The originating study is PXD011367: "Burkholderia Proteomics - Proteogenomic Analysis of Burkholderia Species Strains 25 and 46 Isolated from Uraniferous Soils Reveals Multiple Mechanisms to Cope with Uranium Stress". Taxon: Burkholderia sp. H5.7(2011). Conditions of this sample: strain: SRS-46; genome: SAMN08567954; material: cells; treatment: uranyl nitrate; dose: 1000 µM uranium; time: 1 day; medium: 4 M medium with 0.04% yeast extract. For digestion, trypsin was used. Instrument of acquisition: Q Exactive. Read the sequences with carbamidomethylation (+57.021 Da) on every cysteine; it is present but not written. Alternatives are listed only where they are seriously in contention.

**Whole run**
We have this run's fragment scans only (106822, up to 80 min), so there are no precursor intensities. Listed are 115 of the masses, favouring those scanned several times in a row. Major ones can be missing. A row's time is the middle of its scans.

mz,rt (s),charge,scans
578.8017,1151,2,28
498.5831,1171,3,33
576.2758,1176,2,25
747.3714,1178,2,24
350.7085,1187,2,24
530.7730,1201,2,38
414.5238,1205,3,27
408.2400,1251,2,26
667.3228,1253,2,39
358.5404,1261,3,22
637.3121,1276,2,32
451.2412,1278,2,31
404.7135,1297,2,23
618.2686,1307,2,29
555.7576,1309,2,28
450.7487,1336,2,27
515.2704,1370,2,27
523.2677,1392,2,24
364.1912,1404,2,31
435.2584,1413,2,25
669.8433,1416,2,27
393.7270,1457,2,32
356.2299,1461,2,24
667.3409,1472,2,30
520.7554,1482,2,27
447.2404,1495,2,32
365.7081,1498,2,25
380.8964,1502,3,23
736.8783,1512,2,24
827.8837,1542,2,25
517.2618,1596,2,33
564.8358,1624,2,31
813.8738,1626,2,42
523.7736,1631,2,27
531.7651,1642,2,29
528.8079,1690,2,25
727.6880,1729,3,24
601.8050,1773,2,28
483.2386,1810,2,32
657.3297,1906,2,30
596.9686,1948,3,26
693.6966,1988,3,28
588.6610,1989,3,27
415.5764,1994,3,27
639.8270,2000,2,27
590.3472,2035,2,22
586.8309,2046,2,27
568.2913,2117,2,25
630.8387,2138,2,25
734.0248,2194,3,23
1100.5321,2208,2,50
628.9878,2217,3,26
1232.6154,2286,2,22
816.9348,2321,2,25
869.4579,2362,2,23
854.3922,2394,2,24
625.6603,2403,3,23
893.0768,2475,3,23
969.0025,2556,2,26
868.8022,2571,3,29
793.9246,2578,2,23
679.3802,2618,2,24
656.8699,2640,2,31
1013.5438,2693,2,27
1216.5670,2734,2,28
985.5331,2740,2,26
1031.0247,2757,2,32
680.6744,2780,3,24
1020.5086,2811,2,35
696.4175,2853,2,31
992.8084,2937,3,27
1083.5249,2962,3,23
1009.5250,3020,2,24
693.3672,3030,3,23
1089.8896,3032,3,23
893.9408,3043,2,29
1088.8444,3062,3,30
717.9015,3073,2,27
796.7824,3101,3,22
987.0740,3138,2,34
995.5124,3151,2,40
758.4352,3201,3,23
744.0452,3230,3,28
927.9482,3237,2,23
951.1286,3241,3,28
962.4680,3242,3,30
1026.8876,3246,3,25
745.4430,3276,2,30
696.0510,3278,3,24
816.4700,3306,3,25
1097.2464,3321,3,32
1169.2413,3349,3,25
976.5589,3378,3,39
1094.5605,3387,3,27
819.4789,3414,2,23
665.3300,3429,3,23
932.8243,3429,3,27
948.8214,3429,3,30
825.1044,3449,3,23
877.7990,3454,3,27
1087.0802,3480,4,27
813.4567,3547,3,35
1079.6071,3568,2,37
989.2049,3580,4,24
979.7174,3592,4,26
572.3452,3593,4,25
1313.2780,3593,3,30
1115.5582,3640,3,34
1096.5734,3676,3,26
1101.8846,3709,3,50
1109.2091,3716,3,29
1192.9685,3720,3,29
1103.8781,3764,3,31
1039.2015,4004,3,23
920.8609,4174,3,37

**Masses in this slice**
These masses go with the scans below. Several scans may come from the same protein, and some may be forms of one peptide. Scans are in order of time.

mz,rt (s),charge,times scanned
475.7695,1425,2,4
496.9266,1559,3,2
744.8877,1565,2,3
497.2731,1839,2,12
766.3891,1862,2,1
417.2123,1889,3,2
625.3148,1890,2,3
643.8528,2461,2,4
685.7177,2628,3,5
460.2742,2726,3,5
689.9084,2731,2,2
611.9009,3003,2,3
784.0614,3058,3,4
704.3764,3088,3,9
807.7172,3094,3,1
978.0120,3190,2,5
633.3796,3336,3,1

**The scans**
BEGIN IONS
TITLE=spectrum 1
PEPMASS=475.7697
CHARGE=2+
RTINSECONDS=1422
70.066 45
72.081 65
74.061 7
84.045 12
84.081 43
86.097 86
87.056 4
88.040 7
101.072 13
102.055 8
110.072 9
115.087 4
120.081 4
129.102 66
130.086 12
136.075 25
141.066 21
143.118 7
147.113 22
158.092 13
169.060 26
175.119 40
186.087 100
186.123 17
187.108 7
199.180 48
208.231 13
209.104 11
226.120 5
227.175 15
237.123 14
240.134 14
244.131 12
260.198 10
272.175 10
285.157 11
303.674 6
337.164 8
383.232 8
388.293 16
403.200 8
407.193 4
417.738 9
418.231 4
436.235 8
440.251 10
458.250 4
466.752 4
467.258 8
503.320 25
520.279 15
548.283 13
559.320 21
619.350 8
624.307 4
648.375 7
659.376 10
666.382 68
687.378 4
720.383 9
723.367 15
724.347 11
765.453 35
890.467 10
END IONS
Ion assignments:
72.081 imm. V
84.081 imm. K-NH3
86.097 imm. L/I
87.056 imm. N
88.040 imm. D
129.102 y1-H2O+
130.086 y1-NH3+
136.075 imm. Y
147.113 y1+
158.092 a2+
169.060 b2-NH3+
186.087 b2+
244.131 internal-DK
260.198 y2+
285.157 b3+
383.232 y6++
388.293 y3+
407.193 internal-YDK
440.251 y7++
467.258 p-NH3++
503.320 y4+
520.279 internal-YDKL
648.375 y5-H2O+
666.382 y5+
765.453 y6+
Proposed peptide: ANVYDKLK, very strong

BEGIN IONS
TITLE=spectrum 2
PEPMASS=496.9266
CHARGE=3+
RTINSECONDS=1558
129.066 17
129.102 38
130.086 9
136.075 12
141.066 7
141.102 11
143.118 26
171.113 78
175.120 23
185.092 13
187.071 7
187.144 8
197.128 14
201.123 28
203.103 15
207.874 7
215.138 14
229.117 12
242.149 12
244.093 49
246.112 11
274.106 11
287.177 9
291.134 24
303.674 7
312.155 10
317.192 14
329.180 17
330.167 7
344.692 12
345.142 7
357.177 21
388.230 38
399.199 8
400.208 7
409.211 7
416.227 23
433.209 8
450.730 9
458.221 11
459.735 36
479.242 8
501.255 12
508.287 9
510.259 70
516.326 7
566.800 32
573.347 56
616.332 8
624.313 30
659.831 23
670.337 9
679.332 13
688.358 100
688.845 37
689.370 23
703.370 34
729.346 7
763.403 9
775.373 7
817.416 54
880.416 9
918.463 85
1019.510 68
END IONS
Ion assignments:
129.066 internal-GA
143.118 a2+
171.113 b2+
175.120 y1+
185.092 internal-TT-H2O
187.071 internal-AD
187.144 internal-LT-CO
197.128 internal-LT-H2O
201.123 internal-DL-CO
203.103 internal-TT
215.138 internal-LT
229.117 internal-DL
242.149 b3+
244.093 internal-GAD
287.177 y6++
312.155 internal-DLT-H2O
317.192 y3+
329.180 a4+
330.167 internal-DLT
344.692 y7++
357.177 b4+
388.230 y4+
400.208 y8-H2O++
409.211 y8++
450.730 y9-H2O++
459.735 y9++
501.255 y10-H2O++
510.259 y10++
516.326 y5+
566.800 y11++
573.347 y6+
624.313 y12++
659.831 y13++
679.332 y14-H2O++
817.416 y8+
918.463 y9+
1019.510 y10+
Proposed peptide: LGADLTTEDGKAAAR, very strong

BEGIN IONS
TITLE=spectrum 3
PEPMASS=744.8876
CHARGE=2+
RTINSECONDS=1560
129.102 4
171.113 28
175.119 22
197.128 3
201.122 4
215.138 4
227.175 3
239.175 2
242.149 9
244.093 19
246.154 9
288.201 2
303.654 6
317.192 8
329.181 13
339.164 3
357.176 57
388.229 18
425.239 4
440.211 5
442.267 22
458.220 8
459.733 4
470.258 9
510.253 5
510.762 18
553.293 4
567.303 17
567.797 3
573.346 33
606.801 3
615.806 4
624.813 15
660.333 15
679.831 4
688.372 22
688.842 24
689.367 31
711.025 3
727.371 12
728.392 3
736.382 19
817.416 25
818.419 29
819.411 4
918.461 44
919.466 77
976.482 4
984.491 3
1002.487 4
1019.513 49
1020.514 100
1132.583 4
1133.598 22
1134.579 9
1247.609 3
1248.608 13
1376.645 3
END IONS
The same neutral mass as scan 2, at another charge and at about the same time. Recurring here: that scan's y3+, y4+, y6+, y8+, y9+, y9++, y10+ and y10++.
Ion assignments:
171.113 b2+
175.119 y1+
197.128 internal-LT-H2O
215.138 internal-LT
242.149 b3+
244.093 internal-GAD
246.154 y2+
317.192 y3+
329.181 a4+
339.164 b4-H2O+
357.176 b4+
388.229 y4+
442.267 a5+
459.733 y9++
470.258 b5+
510.253 y10++
553.293 b6-H2O+
573.346 y6+
615.806 y12-NH3++
679.831 y14-NH3++
688.372 y7+
736.382 p-NH3++
817.416 y8+
918.461 y9+
1002.487 y10-NH3+
1019.513 y10+
1132.583 y11+
1247.609 y12+
Proposed peptide: LGADLTTEDGKAAAR, very strong

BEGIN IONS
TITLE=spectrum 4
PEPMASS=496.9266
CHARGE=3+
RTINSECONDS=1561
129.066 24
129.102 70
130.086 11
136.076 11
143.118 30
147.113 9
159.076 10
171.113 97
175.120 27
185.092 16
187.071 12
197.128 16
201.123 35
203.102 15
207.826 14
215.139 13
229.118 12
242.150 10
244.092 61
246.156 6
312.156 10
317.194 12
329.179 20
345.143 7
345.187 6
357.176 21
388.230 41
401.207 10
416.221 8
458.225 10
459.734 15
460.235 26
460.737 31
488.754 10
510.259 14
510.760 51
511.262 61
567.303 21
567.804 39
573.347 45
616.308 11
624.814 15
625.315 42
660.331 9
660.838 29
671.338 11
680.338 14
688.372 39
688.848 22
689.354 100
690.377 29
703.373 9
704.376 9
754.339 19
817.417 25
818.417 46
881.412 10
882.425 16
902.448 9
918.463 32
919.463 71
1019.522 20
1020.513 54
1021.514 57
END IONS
Same precursor as scan 2 and at about the same time. Recurring here: that scan's y3+, y4+, y6+, y8+, y9+, y9++, y10+ and y10++.
Ion assignments:
143.118 a2+
171.113 b2+
175.120 y1+
242.150 b3+
244.092 internal-GAD
246.156 y2+
317.194 y3+
329.179 a4+
357.176 b4+
388.230 y4+
459.734 y9++
510.259 y10++
573.347 y6+
688.372 y7+
817.417 y8+
918.463 y9+
1019.522 y10+
Proposed peptide: LGADLTTEDGKAAAR, very strong

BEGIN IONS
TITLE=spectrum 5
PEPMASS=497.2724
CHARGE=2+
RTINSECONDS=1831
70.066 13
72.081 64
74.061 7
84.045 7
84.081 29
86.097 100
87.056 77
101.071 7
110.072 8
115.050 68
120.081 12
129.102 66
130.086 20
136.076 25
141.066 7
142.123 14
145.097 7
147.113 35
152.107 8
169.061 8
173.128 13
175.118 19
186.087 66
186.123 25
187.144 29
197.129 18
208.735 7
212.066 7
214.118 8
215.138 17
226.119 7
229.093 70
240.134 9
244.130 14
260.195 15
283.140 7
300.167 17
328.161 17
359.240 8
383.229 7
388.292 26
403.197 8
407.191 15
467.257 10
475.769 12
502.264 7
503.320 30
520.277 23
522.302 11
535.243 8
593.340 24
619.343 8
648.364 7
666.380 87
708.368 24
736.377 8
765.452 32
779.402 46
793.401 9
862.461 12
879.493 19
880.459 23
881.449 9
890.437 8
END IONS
Compared with scan 1, the neutral mass is about 43.01 Da heavier. The peaks in common include scan 1's y1+, y2+, y3+, y4+, y5+, y6+ and y6++. Moved by the same mass: scan 1's b2+ to 229.093, b3+ to 328.161.
Ion assignments:
72.081 imm. V
84.081 imm. K-NH3
86.097 imm. L/I
87.056 a1+
115.050 b1+
129.102 y1-H2O+
130.086 y1-NH3+
136.076 imm. Y
147.113 y1+
186.123 internal-NV-CO
212.066 b2-NH3+
214.118 internal-NV
229.093 b2+
244.130 internal-DK
260.195 y2+
300.167 a3+
328.161 b3+
383.229 y6++
388.292 y3+
407.191 internal-YDK
503.320 y4+
520.277 internal-YDKL
648.364 y5-H2O+
666.380 y5+
765.452 y6+
862.461 y7-NH3+
879.493 y7+
Proposed peptide: [Carbamyl]-ANVYDKLK, strong

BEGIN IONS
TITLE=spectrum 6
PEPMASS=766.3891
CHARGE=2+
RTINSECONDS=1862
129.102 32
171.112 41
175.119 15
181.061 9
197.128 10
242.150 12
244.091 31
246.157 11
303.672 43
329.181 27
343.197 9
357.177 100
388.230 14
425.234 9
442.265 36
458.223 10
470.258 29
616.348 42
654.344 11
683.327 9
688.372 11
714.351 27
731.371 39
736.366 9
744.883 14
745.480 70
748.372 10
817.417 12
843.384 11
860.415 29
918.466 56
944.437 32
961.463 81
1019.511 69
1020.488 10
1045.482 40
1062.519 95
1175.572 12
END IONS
Compared with scan 3, this peptide measures about 43.00 Da heavier. Recurring here: that scan's b2+, b3+, b4+, b5+, y1+, y2+ and y4+. Shifted by that mass: that scan's y6+ to 616.348, y7+ to 731.371, y8+ to 860.415, y9+ to 961.463, y10+ to 1062.519.
Ion assignments:
171.112 b2+
175.119 y1+
242.150 b3+
244.091 internal-GAD
246.157 y2+
329.181 a4+
357.177 b4+
388.230 y4+
442.265 a5+
470.258 b5+
616.348 y6+
654.344 b7-H2O+
714.351 y7-NH3+
731.371 y7+
843.384 y8-NH3+
860.415 y8+
944.437 y9-NH3+
961.463 y9+
1045.482 y10-NH3+
1062.519 y10+
Proposed peptide: LGADLTTEDGK[Carbamyl]AAAR, strong

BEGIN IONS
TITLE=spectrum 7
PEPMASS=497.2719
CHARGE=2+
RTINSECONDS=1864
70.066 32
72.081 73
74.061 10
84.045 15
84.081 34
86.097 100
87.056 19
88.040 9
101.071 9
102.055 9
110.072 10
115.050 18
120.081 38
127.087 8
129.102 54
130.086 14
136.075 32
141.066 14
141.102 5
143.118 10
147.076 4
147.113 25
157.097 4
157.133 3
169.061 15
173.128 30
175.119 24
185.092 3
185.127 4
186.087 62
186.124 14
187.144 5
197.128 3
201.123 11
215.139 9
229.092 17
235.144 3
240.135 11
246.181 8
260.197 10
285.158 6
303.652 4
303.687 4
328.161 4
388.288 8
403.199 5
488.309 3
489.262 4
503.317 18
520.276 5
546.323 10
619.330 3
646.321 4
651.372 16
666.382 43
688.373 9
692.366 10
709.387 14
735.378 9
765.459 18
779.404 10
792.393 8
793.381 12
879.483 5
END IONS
Same precursor as scan 5. Shared peaks include scan 5's b3+, y1+, y2+, y3+, y4+, y5+, y6+ and y7+.
Ion assignments:
72.081 imm. V
84.081 imm. K-NH3
86.097 imm. L/I
87.056 a1+
88.040 imm. D
115.050 b1+
129.102 y1-H2O+
130.086 y1-NH3+
136.075 imm. Y
147.113 y1+
229.092 b2+
260.197 y2+
328.161 b3+
388.288 y3+
503.317 y4+
520.276 internal-YDKL
666.382 y5+
765.459 y6+
879.483 y7+
Proposed peptide: [Carbamyl]-ANVYDKLK, moderate

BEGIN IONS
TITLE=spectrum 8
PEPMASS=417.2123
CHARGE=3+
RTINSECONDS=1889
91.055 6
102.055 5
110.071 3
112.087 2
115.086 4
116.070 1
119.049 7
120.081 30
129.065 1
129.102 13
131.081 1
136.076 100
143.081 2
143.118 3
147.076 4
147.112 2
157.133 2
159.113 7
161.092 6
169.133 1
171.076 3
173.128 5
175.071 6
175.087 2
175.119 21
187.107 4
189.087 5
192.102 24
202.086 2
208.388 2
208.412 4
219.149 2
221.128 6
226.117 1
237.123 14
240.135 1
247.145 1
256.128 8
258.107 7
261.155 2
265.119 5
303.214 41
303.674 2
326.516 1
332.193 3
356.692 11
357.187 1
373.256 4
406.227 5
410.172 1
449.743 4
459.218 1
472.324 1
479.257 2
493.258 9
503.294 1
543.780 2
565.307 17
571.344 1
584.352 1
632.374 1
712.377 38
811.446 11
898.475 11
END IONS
Ion assignments:
112.087 imm. R-NH3
120.081 imm. F
136.076 imm. Y
147.076 internal-SS-CO
159.113 internal-SV-CO
161.092 internal-TS-CO
171.076 internal-TS-H2O
175.071 internal-SS
175.119 y1+
187.107 internal-SV
189.087 internal-TS
219.149 internal-VF-CO
237.123 a2+
247.145 internal-VF
265.119 b2+
303.214 y2+
356.692 y5++
406.227 y6++
410.172 internal-FFD
449.743 y7++
493.258 y8++
543.780 y9++
565.307 y4+
712.377 y5+
811.446 y6+
898.475 y7+
Proposed peptide: YTSSVFFDKR, very strong

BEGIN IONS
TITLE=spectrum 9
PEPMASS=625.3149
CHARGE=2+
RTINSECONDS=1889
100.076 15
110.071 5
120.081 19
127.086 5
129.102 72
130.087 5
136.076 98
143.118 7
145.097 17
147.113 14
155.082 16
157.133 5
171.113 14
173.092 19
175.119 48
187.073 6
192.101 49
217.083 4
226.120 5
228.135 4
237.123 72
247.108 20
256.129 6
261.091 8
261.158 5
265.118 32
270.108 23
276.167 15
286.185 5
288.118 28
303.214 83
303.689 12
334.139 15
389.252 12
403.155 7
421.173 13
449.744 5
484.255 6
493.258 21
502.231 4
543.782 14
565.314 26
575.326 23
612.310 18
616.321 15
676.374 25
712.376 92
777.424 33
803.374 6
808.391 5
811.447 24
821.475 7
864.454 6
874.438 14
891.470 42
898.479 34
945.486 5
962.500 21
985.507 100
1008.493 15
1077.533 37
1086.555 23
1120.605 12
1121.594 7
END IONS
Same neutral mass as scan 8, at another charge and at about the same time. Recurring here: scan 8's y2+, y4+, y5+, y6+, y7+, y7++, y8++ and y9++.
Ion assignments:
120.081 imm. F
136.076 imm. Y
175.119 y1+
237.123 a2+
247.108 b2-H2O+
265.118 b2+
286.185 y2-NH3+
303.214 y2+
334.139 b3-H2O+
421.173 b4-H2O+
449.744 y7++
484.255 y8-H2O++
493.258 y8++
543.782 y9++
565.314 y4+
712.376 y5+
811.447 y6+
898.479 y7+
985.507 y8+
1086.555 y9+
Proposed peptide: YTSSVFFDKR, very strong

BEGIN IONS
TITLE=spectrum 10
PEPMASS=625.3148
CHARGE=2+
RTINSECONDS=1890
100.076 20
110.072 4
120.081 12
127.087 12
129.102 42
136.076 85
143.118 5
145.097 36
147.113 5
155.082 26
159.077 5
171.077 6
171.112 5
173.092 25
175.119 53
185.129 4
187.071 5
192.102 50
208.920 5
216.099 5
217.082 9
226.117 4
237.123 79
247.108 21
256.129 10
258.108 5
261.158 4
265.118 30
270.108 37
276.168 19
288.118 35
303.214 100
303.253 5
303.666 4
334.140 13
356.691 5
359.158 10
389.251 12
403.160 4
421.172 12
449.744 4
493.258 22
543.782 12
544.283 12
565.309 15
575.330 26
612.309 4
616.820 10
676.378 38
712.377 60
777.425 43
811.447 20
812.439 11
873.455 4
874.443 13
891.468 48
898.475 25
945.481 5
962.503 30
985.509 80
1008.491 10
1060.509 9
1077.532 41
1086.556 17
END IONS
The same neutral mass as scan 8, in a different charge state and at about the same time. The peaks in common include scan 8's y4+, y5+, y5++, y6+, y7+, y7++, y8++ and y9++.
Ion assignments:
120.081 imm. F
136.076 imm. Y
175.119 y1+
237.123 a2+
247.108 b2-H2O+
265.118 b2+
303.214 y2+
334.140 b3-H2O+
356.691 y5++
421.172 b4-H2O+
449.744 y7++
493.258 y8++
543.782 y9++
544.283 y9++ iso1
565.309 y4+
712.377 y5+
811.447 y6+
898.475 y7+
985.509 y8+
1086.556 y9+
Proposed peptide: YTSSVFFDKR, very strong

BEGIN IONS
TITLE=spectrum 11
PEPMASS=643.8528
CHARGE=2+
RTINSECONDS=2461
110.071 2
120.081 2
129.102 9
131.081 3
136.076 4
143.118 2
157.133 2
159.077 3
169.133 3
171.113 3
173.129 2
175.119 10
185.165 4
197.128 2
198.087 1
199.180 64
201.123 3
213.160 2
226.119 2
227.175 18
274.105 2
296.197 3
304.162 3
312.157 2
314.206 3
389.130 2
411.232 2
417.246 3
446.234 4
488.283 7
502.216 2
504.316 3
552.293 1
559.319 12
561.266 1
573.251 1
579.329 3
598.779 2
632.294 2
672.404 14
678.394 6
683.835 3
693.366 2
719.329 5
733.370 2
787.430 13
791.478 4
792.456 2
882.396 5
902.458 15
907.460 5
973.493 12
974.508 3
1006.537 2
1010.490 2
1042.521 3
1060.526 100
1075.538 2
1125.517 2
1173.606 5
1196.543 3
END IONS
Ion assignments:
131.081 internal-SA-CO
159.077 internal-SA
173.129 internal-IS-CO
175.119 y1+
199.180 a2+
201.123 internal-IS
227.175 b2+
274.105 internal-SAD
296.197 b3-H2O+
304.162 y2+
314.206 b3+
389.130 internal-SADD
417.246 y3+
488.283 y4+
559.319 y5+
672.404 y6+
787.430 y7+
902.458 y8+
973.493 y9+
1042.521 y10-H2O+
1060.526 y10+
1173.606 y11+
Proposed peptide: IISADDLAAIER, very strong

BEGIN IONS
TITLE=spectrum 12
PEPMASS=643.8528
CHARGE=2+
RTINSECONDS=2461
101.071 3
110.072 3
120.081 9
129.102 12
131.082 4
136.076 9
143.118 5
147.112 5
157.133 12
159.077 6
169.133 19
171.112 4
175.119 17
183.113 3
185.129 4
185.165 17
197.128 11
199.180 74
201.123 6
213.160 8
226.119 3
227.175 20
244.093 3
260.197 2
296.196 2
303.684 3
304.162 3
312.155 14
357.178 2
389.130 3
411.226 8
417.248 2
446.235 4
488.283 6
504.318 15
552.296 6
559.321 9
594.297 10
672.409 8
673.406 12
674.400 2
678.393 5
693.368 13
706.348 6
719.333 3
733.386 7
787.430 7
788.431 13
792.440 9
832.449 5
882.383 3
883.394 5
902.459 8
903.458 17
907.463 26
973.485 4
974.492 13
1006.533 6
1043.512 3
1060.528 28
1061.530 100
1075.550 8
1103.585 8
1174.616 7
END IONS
Same precursor as scan 11 and at about the same time. Shared peaks include scan 11's y2+, y3+, y4+, y5+, y6+, y7+, y8+ and y10+.
Ion assignments:
175.119 y1+
199.180 a2+
227.175 b2+
296.196 b3-H2O+
304.162 y2+
389.130 internal-SADD
417.248 y3+
488.283 y4+
559.321 y5+
672.409 y6+
787.430 y7+
902.459 y8+
1060.528 y10+
Proposed peptide: IISADDLAAIER, very strong

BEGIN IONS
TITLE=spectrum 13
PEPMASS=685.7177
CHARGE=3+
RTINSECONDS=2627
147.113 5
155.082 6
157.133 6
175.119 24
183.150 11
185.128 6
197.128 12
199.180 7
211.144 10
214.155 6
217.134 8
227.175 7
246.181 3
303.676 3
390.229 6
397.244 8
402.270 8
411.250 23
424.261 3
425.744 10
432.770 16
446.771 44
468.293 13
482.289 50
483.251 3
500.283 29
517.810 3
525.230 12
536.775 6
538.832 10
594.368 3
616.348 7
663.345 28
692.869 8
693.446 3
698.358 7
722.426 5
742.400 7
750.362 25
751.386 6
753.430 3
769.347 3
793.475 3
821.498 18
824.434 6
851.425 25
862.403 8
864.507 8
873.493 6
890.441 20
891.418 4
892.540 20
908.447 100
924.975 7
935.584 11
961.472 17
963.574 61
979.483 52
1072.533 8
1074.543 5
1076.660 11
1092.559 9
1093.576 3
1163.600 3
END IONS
Ion assignments:
157.133 internal-AL-CO
175.119 y1+
183.150 internal-LP-CO
185.128 internal-AL
211.144 internal-LP
411.250 b8++
446.771 b9++
482.289 b10++
483.251 y4-NH3+
500.283 y4+
538.832 b11++
663.345 y5+
693.446 b6+
821.498 b8+
851.425 y7+
890.441 y8-H2O+
891.418 y8-NH3+
892.540 b9+
908.447 y8+
961.472 y9-H2O+
963.574 b10+
979.483 y9+
1076.660 b11+
1092.559 y10+
1163.600 y11+
Proposed peptide: VNRLPLGAAALAGTSYPIDR, very strong

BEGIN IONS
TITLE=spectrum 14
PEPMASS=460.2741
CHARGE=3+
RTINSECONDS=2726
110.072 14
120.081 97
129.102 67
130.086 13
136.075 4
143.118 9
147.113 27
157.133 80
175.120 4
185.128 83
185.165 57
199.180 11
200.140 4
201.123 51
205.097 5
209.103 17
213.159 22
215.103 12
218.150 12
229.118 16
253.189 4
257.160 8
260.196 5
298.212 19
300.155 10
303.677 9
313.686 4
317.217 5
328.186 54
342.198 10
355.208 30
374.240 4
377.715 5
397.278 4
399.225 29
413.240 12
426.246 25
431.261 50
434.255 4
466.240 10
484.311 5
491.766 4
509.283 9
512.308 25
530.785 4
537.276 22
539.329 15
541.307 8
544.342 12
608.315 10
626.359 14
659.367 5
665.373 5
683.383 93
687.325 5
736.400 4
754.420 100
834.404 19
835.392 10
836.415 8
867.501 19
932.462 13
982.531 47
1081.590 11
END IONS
Ion assignments:
110.072 imm. H
129.102 y1-H2O+
130.086 y1-NH3+
147.113 y1+
157.133 a2+
185.128 b2+
185.165 internal-LV-CO
200.140 y2-H2O+
201.123 y2-NH3+
209.103 internal-AH
213.159 internal-LV
215.103 internal-VD
218.150 y2+
229.118 internal-DI
298.212 b3+
300.155 internal-DIA
313.686 y6++
328.186 internal-LVD
342.198 y7++
355.208 y3+
377.715 y8++
397.278 b4+
399.225 internal-ALVD
426.246 y4+
434.255 y9++
484.311 a5+
491.766 y10++
512.308 b5+
539.329 y5+
541.307 y11++
626.359 y6+
665.373 y7-H2O+
683.383 y7+
736.400 y8-H2O+
754.420 y8+
867.501 y9+
982.531 y10+
1081.590 y11+
Proposed peptide: LALVDIAGSLAHAK, very strong

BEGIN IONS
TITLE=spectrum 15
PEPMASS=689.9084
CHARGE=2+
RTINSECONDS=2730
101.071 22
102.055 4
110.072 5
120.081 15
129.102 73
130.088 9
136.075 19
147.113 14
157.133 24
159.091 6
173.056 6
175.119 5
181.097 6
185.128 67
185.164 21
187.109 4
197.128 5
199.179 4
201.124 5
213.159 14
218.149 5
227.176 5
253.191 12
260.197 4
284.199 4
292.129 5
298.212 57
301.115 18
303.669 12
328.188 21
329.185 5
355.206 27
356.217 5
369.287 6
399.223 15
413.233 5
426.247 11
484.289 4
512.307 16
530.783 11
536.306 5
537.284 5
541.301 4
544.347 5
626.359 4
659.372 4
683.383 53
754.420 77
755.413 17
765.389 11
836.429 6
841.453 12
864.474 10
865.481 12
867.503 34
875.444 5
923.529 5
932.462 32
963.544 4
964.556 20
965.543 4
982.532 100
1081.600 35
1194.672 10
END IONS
Same neutral mass as scan 14, in a different charge state and at about the same time. Shared peaks include scan 14's y4+, y6+, y7+, y8+, y9+, y10+, y11+ and y11++.
Ion assignments:
110.072 imm. H
129.102 y1-H2O+
130.088 y1-NH3+
147.113 y1+
157.133 a2+
185.128 b2+
185.164 internal-LV-CO
201.124 y2-NH3+
213.159 internal-LV
218.149 y2+
284.199 internal-ALV
298.212 b3+
328.188 internal-LVD
355.206 y3+
399.223 internal-ALVD
426.247 y4+
512.307 b5+
541.301 y11++
626.359 y6+
683.383 y7+
754.420 y8+
867.503 y9+
982.532 y10+
1081.600 y11+
1194.672 y12+
Proposed peptide: LALVDIAGSLAHAK, very strong

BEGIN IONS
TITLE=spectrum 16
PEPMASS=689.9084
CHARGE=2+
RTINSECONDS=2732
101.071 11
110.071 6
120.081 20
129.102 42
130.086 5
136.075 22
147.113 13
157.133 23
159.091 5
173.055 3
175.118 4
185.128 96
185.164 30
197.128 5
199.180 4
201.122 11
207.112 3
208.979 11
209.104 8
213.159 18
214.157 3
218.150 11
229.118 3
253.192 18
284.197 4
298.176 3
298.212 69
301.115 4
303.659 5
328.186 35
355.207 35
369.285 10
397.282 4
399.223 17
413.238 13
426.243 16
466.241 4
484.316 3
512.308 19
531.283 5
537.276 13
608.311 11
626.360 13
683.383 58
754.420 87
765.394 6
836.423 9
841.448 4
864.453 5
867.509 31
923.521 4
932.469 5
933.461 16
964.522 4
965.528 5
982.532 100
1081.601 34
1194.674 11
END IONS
Same precursor as scan 15 and at about the same time. Shared peaks include that scan's y4+, y6+, y7+, y8+, y9+, y10+, y11+ and y12+.
Ion assignments:
110.071 imm. H
129.102 y1-H2O+
130.086 y1-NH3+
147.113 y1+
157.133 a2+
185.128 b2+
185.164 internal-LV-CO
201.122 y2-NH3+
209.104 internal-AH
213.159 internal-LV
218.150 y2+
229.118 internal-DI
284.197 internal-ALV
298.212 b3+
328.186 internal-LVD
355.207 y3+
369.285 a4+
397.282 b4+
399.223 internal-ALVD
426.243 y4+
484.316 a5+
512.308 b5+
626.360 y6+
683.383 y7+
754.420 y8+
867.509 y9+
964.522 y10-H2O+
965.528 y10-H2O+ iso1
982.532 y10+
1081.601 y11+
1194.674 y12+
Proposed peptide: LALVDIAGSLAHAK, very strong

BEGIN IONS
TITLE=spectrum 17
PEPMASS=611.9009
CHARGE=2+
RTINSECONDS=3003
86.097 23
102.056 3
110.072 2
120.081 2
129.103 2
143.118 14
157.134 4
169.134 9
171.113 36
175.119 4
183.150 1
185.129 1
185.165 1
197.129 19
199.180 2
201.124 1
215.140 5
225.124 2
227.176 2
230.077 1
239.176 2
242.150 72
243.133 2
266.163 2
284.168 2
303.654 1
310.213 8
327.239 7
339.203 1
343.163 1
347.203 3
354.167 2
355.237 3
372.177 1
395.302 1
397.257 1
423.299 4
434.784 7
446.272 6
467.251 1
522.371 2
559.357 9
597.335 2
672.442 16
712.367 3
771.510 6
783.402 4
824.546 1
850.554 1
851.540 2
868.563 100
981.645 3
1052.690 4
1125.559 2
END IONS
Ion assignments:
86.097 imm. L/I
143.118 a2+
157.134 internal-LA-CO
169.134 internal-PV-CO
171.113 b2+
175.119 y1+
185.129 internal-LA
197.129 internal-PV
199.180 internal-LI-CO
201.124 internal-VT
227.176 internal-LI
242.150 b3+
310.213 internal-LPV
327.239 a4+
347.203 y3+
355.237 b4+
423.299 internal-LPVL
434.784 y8++
446.272 y4+
559.357 y5+
672.442 y6+
771.510 y7+
850.554 y8-H2O+
851.540 y8-NH3+
868.563 y8+
981.645 y9+
1052.690 y10+
Proposed peptide: GLALPVLIVTAR, very strong

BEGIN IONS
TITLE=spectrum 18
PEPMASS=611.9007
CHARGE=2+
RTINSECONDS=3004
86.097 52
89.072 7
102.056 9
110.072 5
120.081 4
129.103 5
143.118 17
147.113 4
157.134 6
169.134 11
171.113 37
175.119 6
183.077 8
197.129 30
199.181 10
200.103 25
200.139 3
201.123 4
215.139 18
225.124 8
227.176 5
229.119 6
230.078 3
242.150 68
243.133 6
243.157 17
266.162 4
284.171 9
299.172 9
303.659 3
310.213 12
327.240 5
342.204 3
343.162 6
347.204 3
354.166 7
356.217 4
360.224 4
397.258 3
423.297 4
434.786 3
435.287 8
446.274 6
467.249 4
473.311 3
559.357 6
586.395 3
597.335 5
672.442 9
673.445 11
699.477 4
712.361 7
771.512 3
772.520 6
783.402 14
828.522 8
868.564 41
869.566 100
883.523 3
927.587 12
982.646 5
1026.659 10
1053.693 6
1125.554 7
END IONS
Same precursor as scan 17 and at about the same time. Shared peaks include scan 17's y1+, y3+, y4+, y5+, y6+, y7+, y8+ and y8++.
Ion assignments:
86.097 imm. L/I
143.118 a2+
171.113 b2+
175.119 y1+
242.150 b3+
310.213 internal-LPV
347.204 y3+
423.297 internal-LPVL
434.786 y8++
446.274 y4+
559.357 y5+
672.442 y6+
771.512 y7+
868.564 y8+
Proposed peptide: GLALPVLIVTAR, very strong

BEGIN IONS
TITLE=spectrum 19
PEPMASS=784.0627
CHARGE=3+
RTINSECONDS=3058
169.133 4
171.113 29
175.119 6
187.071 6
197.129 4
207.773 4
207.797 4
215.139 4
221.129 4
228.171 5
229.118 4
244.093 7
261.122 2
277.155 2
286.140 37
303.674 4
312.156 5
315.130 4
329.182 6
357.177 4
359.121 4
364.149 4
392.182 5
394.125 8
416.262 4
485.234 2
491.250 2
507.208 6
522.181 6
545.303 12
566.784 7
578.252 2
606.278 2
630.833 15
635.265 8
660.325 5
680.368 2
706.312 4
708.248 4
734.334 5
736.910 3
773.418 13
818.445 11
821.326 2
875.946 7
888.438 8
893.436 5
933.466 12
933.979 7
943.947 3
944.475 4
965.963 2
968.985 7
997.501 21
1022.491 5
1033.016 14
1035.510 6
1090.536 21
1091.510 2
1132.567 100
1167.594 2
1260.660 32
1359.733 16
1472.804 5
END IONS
Ion assignments:
171.113 b2+
175.119 y1+
187.071 internal-DA
228.171 internal-VK
229.118 internal-LD
244.093 internal-DAG
277.155 internal-YL
286.140 b3+
315.130 internal-DAGA
329.182 a4+
357.177 b4+
359.121 internal-GADD
392.182 internal-DYL
394.125 internal-DDY
416.262 y4+
485.234 b6+
491.250 internal-DYLV
507.208 internal-DDYL
545.303 y5+
566.784 y10++
630.833 y11++
660.325 y6+
680.368 y12++
736.910 y13++
773.418 y7+
818.445 y14++
875.946 y15++
888.438 y8+
933.466 y16++
968.985 y17++
997.501 y18++
1033.016 y19++
1035.510 y9+
1090.536 y20++
1132.567 y10+
1260.660 y11+
1359.733 y12+
1472.804 y13+
Proposed peptide: GLDAGADDYLVKPFDLDELGAR, very strong

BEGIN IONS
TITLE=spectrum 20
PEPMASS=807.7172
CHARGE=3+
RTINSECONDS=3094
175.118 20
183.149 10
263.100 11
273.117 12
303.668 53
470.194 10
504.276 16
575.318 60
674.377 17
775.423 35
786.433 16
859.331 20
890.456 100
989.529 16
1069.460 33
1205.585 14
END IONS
Ion assignments:
175.118 y1+
263.100 internal-FD
470.194 b8-NH3++
504.276 y4+
575.318 y5+
674.377 y6+
775.423 y7+
859.331 b7+
890.456 y8+
989.529 y9+
1069.460 b9+
1205.585 y11+
Proposed peptide: DNQEDKEPLFDTVDTVADTLR, very strong

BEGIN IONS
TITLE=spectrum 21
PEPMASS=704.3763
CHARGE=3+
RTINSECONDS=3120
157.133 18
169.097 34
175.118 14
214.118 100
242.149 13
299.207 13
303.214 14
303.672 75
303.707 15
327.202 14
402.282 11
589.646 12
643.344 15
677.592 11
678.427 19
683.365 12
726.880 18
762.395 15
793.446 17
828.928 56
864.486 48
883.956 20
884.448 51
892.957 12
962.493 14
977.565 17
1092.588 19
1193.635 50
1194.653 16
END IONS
Ion assignments:
175.118 y1+
214.118 b3+
242.149 internal-LQ
299.207 a4+
303.214 y2+
327.202 b4+
402.282 y3+
678.427 y5+
683.365 y12++
726.880 y13++
793.446 y6+
828.928 y15++
864.486 y7+
883.956 y16-H2O++
884.448 y16-NH3++
892.957 y16++
977.565 y8+
1092.588 y9+
1193.635 y10+
Proposed peptide: AAALQGFSTATDLADYLVKR, very strong

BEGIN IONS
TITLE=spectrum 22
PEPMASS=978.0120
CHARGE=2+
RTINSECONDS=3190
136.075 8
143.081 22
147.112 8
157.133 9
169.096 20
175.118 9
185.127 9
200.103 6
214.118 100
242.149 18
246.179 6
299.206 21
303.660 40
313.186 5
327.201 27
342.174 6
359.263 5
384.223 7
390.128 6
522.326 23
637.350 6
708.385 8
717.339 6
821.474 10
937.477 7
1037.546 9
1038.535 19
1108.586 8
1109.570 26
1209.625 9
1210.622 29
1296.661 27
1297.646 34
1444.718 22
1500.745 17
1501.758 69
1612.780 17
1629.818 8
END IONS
Compared with scan 21, the neutral mass is about 156.10 Da lighter. Shared peaks include that scan's b3+ and b4+. Moved by the same mass: scan 21's y2+ to 147.112 (y1+ here), y3+ to 246.179 (y2+ here), y5+ to 522.326 (y4+ here), y6+ to 637.350 (y5+ here), y7+ to 708.385 (y6+ here).
Ion assignments:
136.075 imm. Y
143.081 b2+
147.112 y1+
157.133 internal-AL-CO
185.127 internal-AL
214.118 b3+
242.149 internal-LQ
246.179 y2+
299.206 a4+
313.186 internal-ALQ
327.201 b4+
359.263 y3+
384.223 internal-AALQ
522.326 y4+
637.350 y5+
708.385 y6+
821.474 y7+
1037.546 y9+
1108.586 y10+
1209.625 y11+
1296.661 y12+
1500.745 y14+
Proposed peptide: AAALQGFSTATDLADYLVK, very strong

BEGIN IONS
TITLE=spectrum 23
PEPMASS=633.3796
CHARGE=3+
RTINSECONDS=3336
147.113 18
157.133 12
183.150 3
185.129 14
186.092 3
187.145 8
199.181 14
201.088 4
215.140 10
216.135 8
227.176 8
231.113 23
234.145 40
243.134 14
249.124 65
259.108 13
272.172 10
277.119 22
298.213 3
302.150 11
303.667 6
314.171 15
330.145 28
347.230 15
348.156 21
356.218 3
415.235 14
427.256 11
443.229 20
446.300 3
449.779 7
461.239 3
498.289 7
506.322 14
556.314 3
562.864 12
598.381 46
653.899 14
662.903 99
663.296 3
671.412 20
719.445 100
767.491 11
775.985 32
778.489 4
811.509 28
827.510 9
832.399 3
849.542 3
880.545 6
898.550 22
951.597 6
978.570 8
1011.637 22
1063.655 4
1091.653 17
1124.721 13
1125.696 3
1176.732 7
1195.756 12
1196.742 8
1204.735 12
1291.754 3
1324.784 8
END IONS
Ion assignments:
147.113 y1+
157.133 internal-AL-CO
185.129 internal-AL
199.181 internal-LL-CO
201.088 internal-EA
215.140 y4-NH3++
216.135 y2-H2O+
227.176 internal-LL
234.145 y2+
243.134 internal-LE
249.124 a2+
259.108 b2-H2O+
277.119 b2+
298.213 internal-ALL
314.171 internal-LEA
330.145 b3-H2O+
347.230 y3+
348.156 b3+
356.218 internal-LLE
427.256 internal-ALLE
443.229 b4-H2O+
446.300 y4+
449.779 y9++
461.239 b4+
506.322 y10++
556.314 b5-H2O+
562.864 y11++
598.381 y12++
653.899 y13-H2O++
662.903 y13++
671.412 y7+
719.445 y14++
775.985 y15++
811.509 y16++
827.510 y8+
880.545 y9-H2O+
898.550 y9+
1011.637 y10+
1124.721 y11+
1195.756 y12+
Proposed peptide: EFALLEALLARPGAVLSK, very strong

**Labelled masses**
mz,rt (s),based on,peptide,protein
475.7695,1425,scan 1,ANVYDKLK,Endoribonuclease L-PSP/chorismate mutase-like domain-containing protein (A0ABD4EA79)
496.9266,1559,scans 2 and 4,LGADLTTEDGKAAAR,Endoribonuclease L-PSP/chorismate mutase-like domain-containing protein (A0ABD4EA79)
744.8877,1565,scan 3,LGADLTTEDGKAAAR,Endoribonuclease L-PSP/chorismate mutase-like domain-containing protein (A0ABD4EA79)
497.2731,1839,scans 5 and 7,[Carbamyl]-ANVYDKLK,Endoribonuclease L-PSP/chorismate mutase-like domain-containing protein (A0ABD4EA79)
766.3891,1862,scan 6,LGADLTTEDGK[Carbamyl]AAAR,Endoribonuclease L-PSP/chorismate mutase-like domain-containing protein (A0ABD4EA79)
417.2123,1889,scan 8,YTSSVFFDKR,argH
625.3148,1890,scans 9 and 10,YTSSVFFDKR,argH
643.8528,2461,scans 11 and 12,IISADDLAAIER,argH
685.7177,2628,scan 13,VNRLPLGAAALAGTSYPIDR,argH
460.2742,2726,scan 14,LALVDIAGSLAHAK,a variant or close relative of argH
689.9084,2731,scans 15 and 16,LALVDIAGSLAHAK,a variant or close relative of argH
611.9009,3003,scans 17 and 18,GLALPVLIVTAR,DNA-binding response regulator (A0AAE8NCU6)
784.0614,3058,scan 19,GLDAGADDYLVKPFDLDELGAR,DNA-binding response regulator (A0AAE8NCU6)
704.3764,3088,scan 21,AAALQGFSTATDLADYLVKR,argH
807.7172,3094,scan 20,DNQEDKEPLFDTVDTVADTLR,argH
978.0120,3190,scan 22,AAALQGFSTATDLADYLVK,argH
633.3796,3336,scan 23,EFALLEALLARPGAVLSK,DNA-binding response regulator (A0AAE8NCU6)

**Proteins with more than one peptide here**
- Scans 1, 2, 3, 4, 5 and 6: 2 peptides of Endoribonuclease L-PSP/chorismate mutase-like domain-containing protein (WJ68_34630, A0ABD4EA79, Burkholderia ubonensis). These scans cover residues 2-9 and 53-67 of its 155 residues. Scan 7 may belong here too.
- Scans 8, 9, 10, 11, 12, 13, 14, 15, 16, 20, 21 and 22: 7 peptides of Argininosuccinate lyase (argH, A0AA89CFU4, Burkholderia cepacia) or of its close relatives.
- Scans 17, 18, 19 and 23: 3 peptides of DNA-binding response regulator (basR_4, A0AAE8NCU6, Burkholderia cepacia). These scans cover residues 70-81, 90-111 and 154-171 of its 220 residues.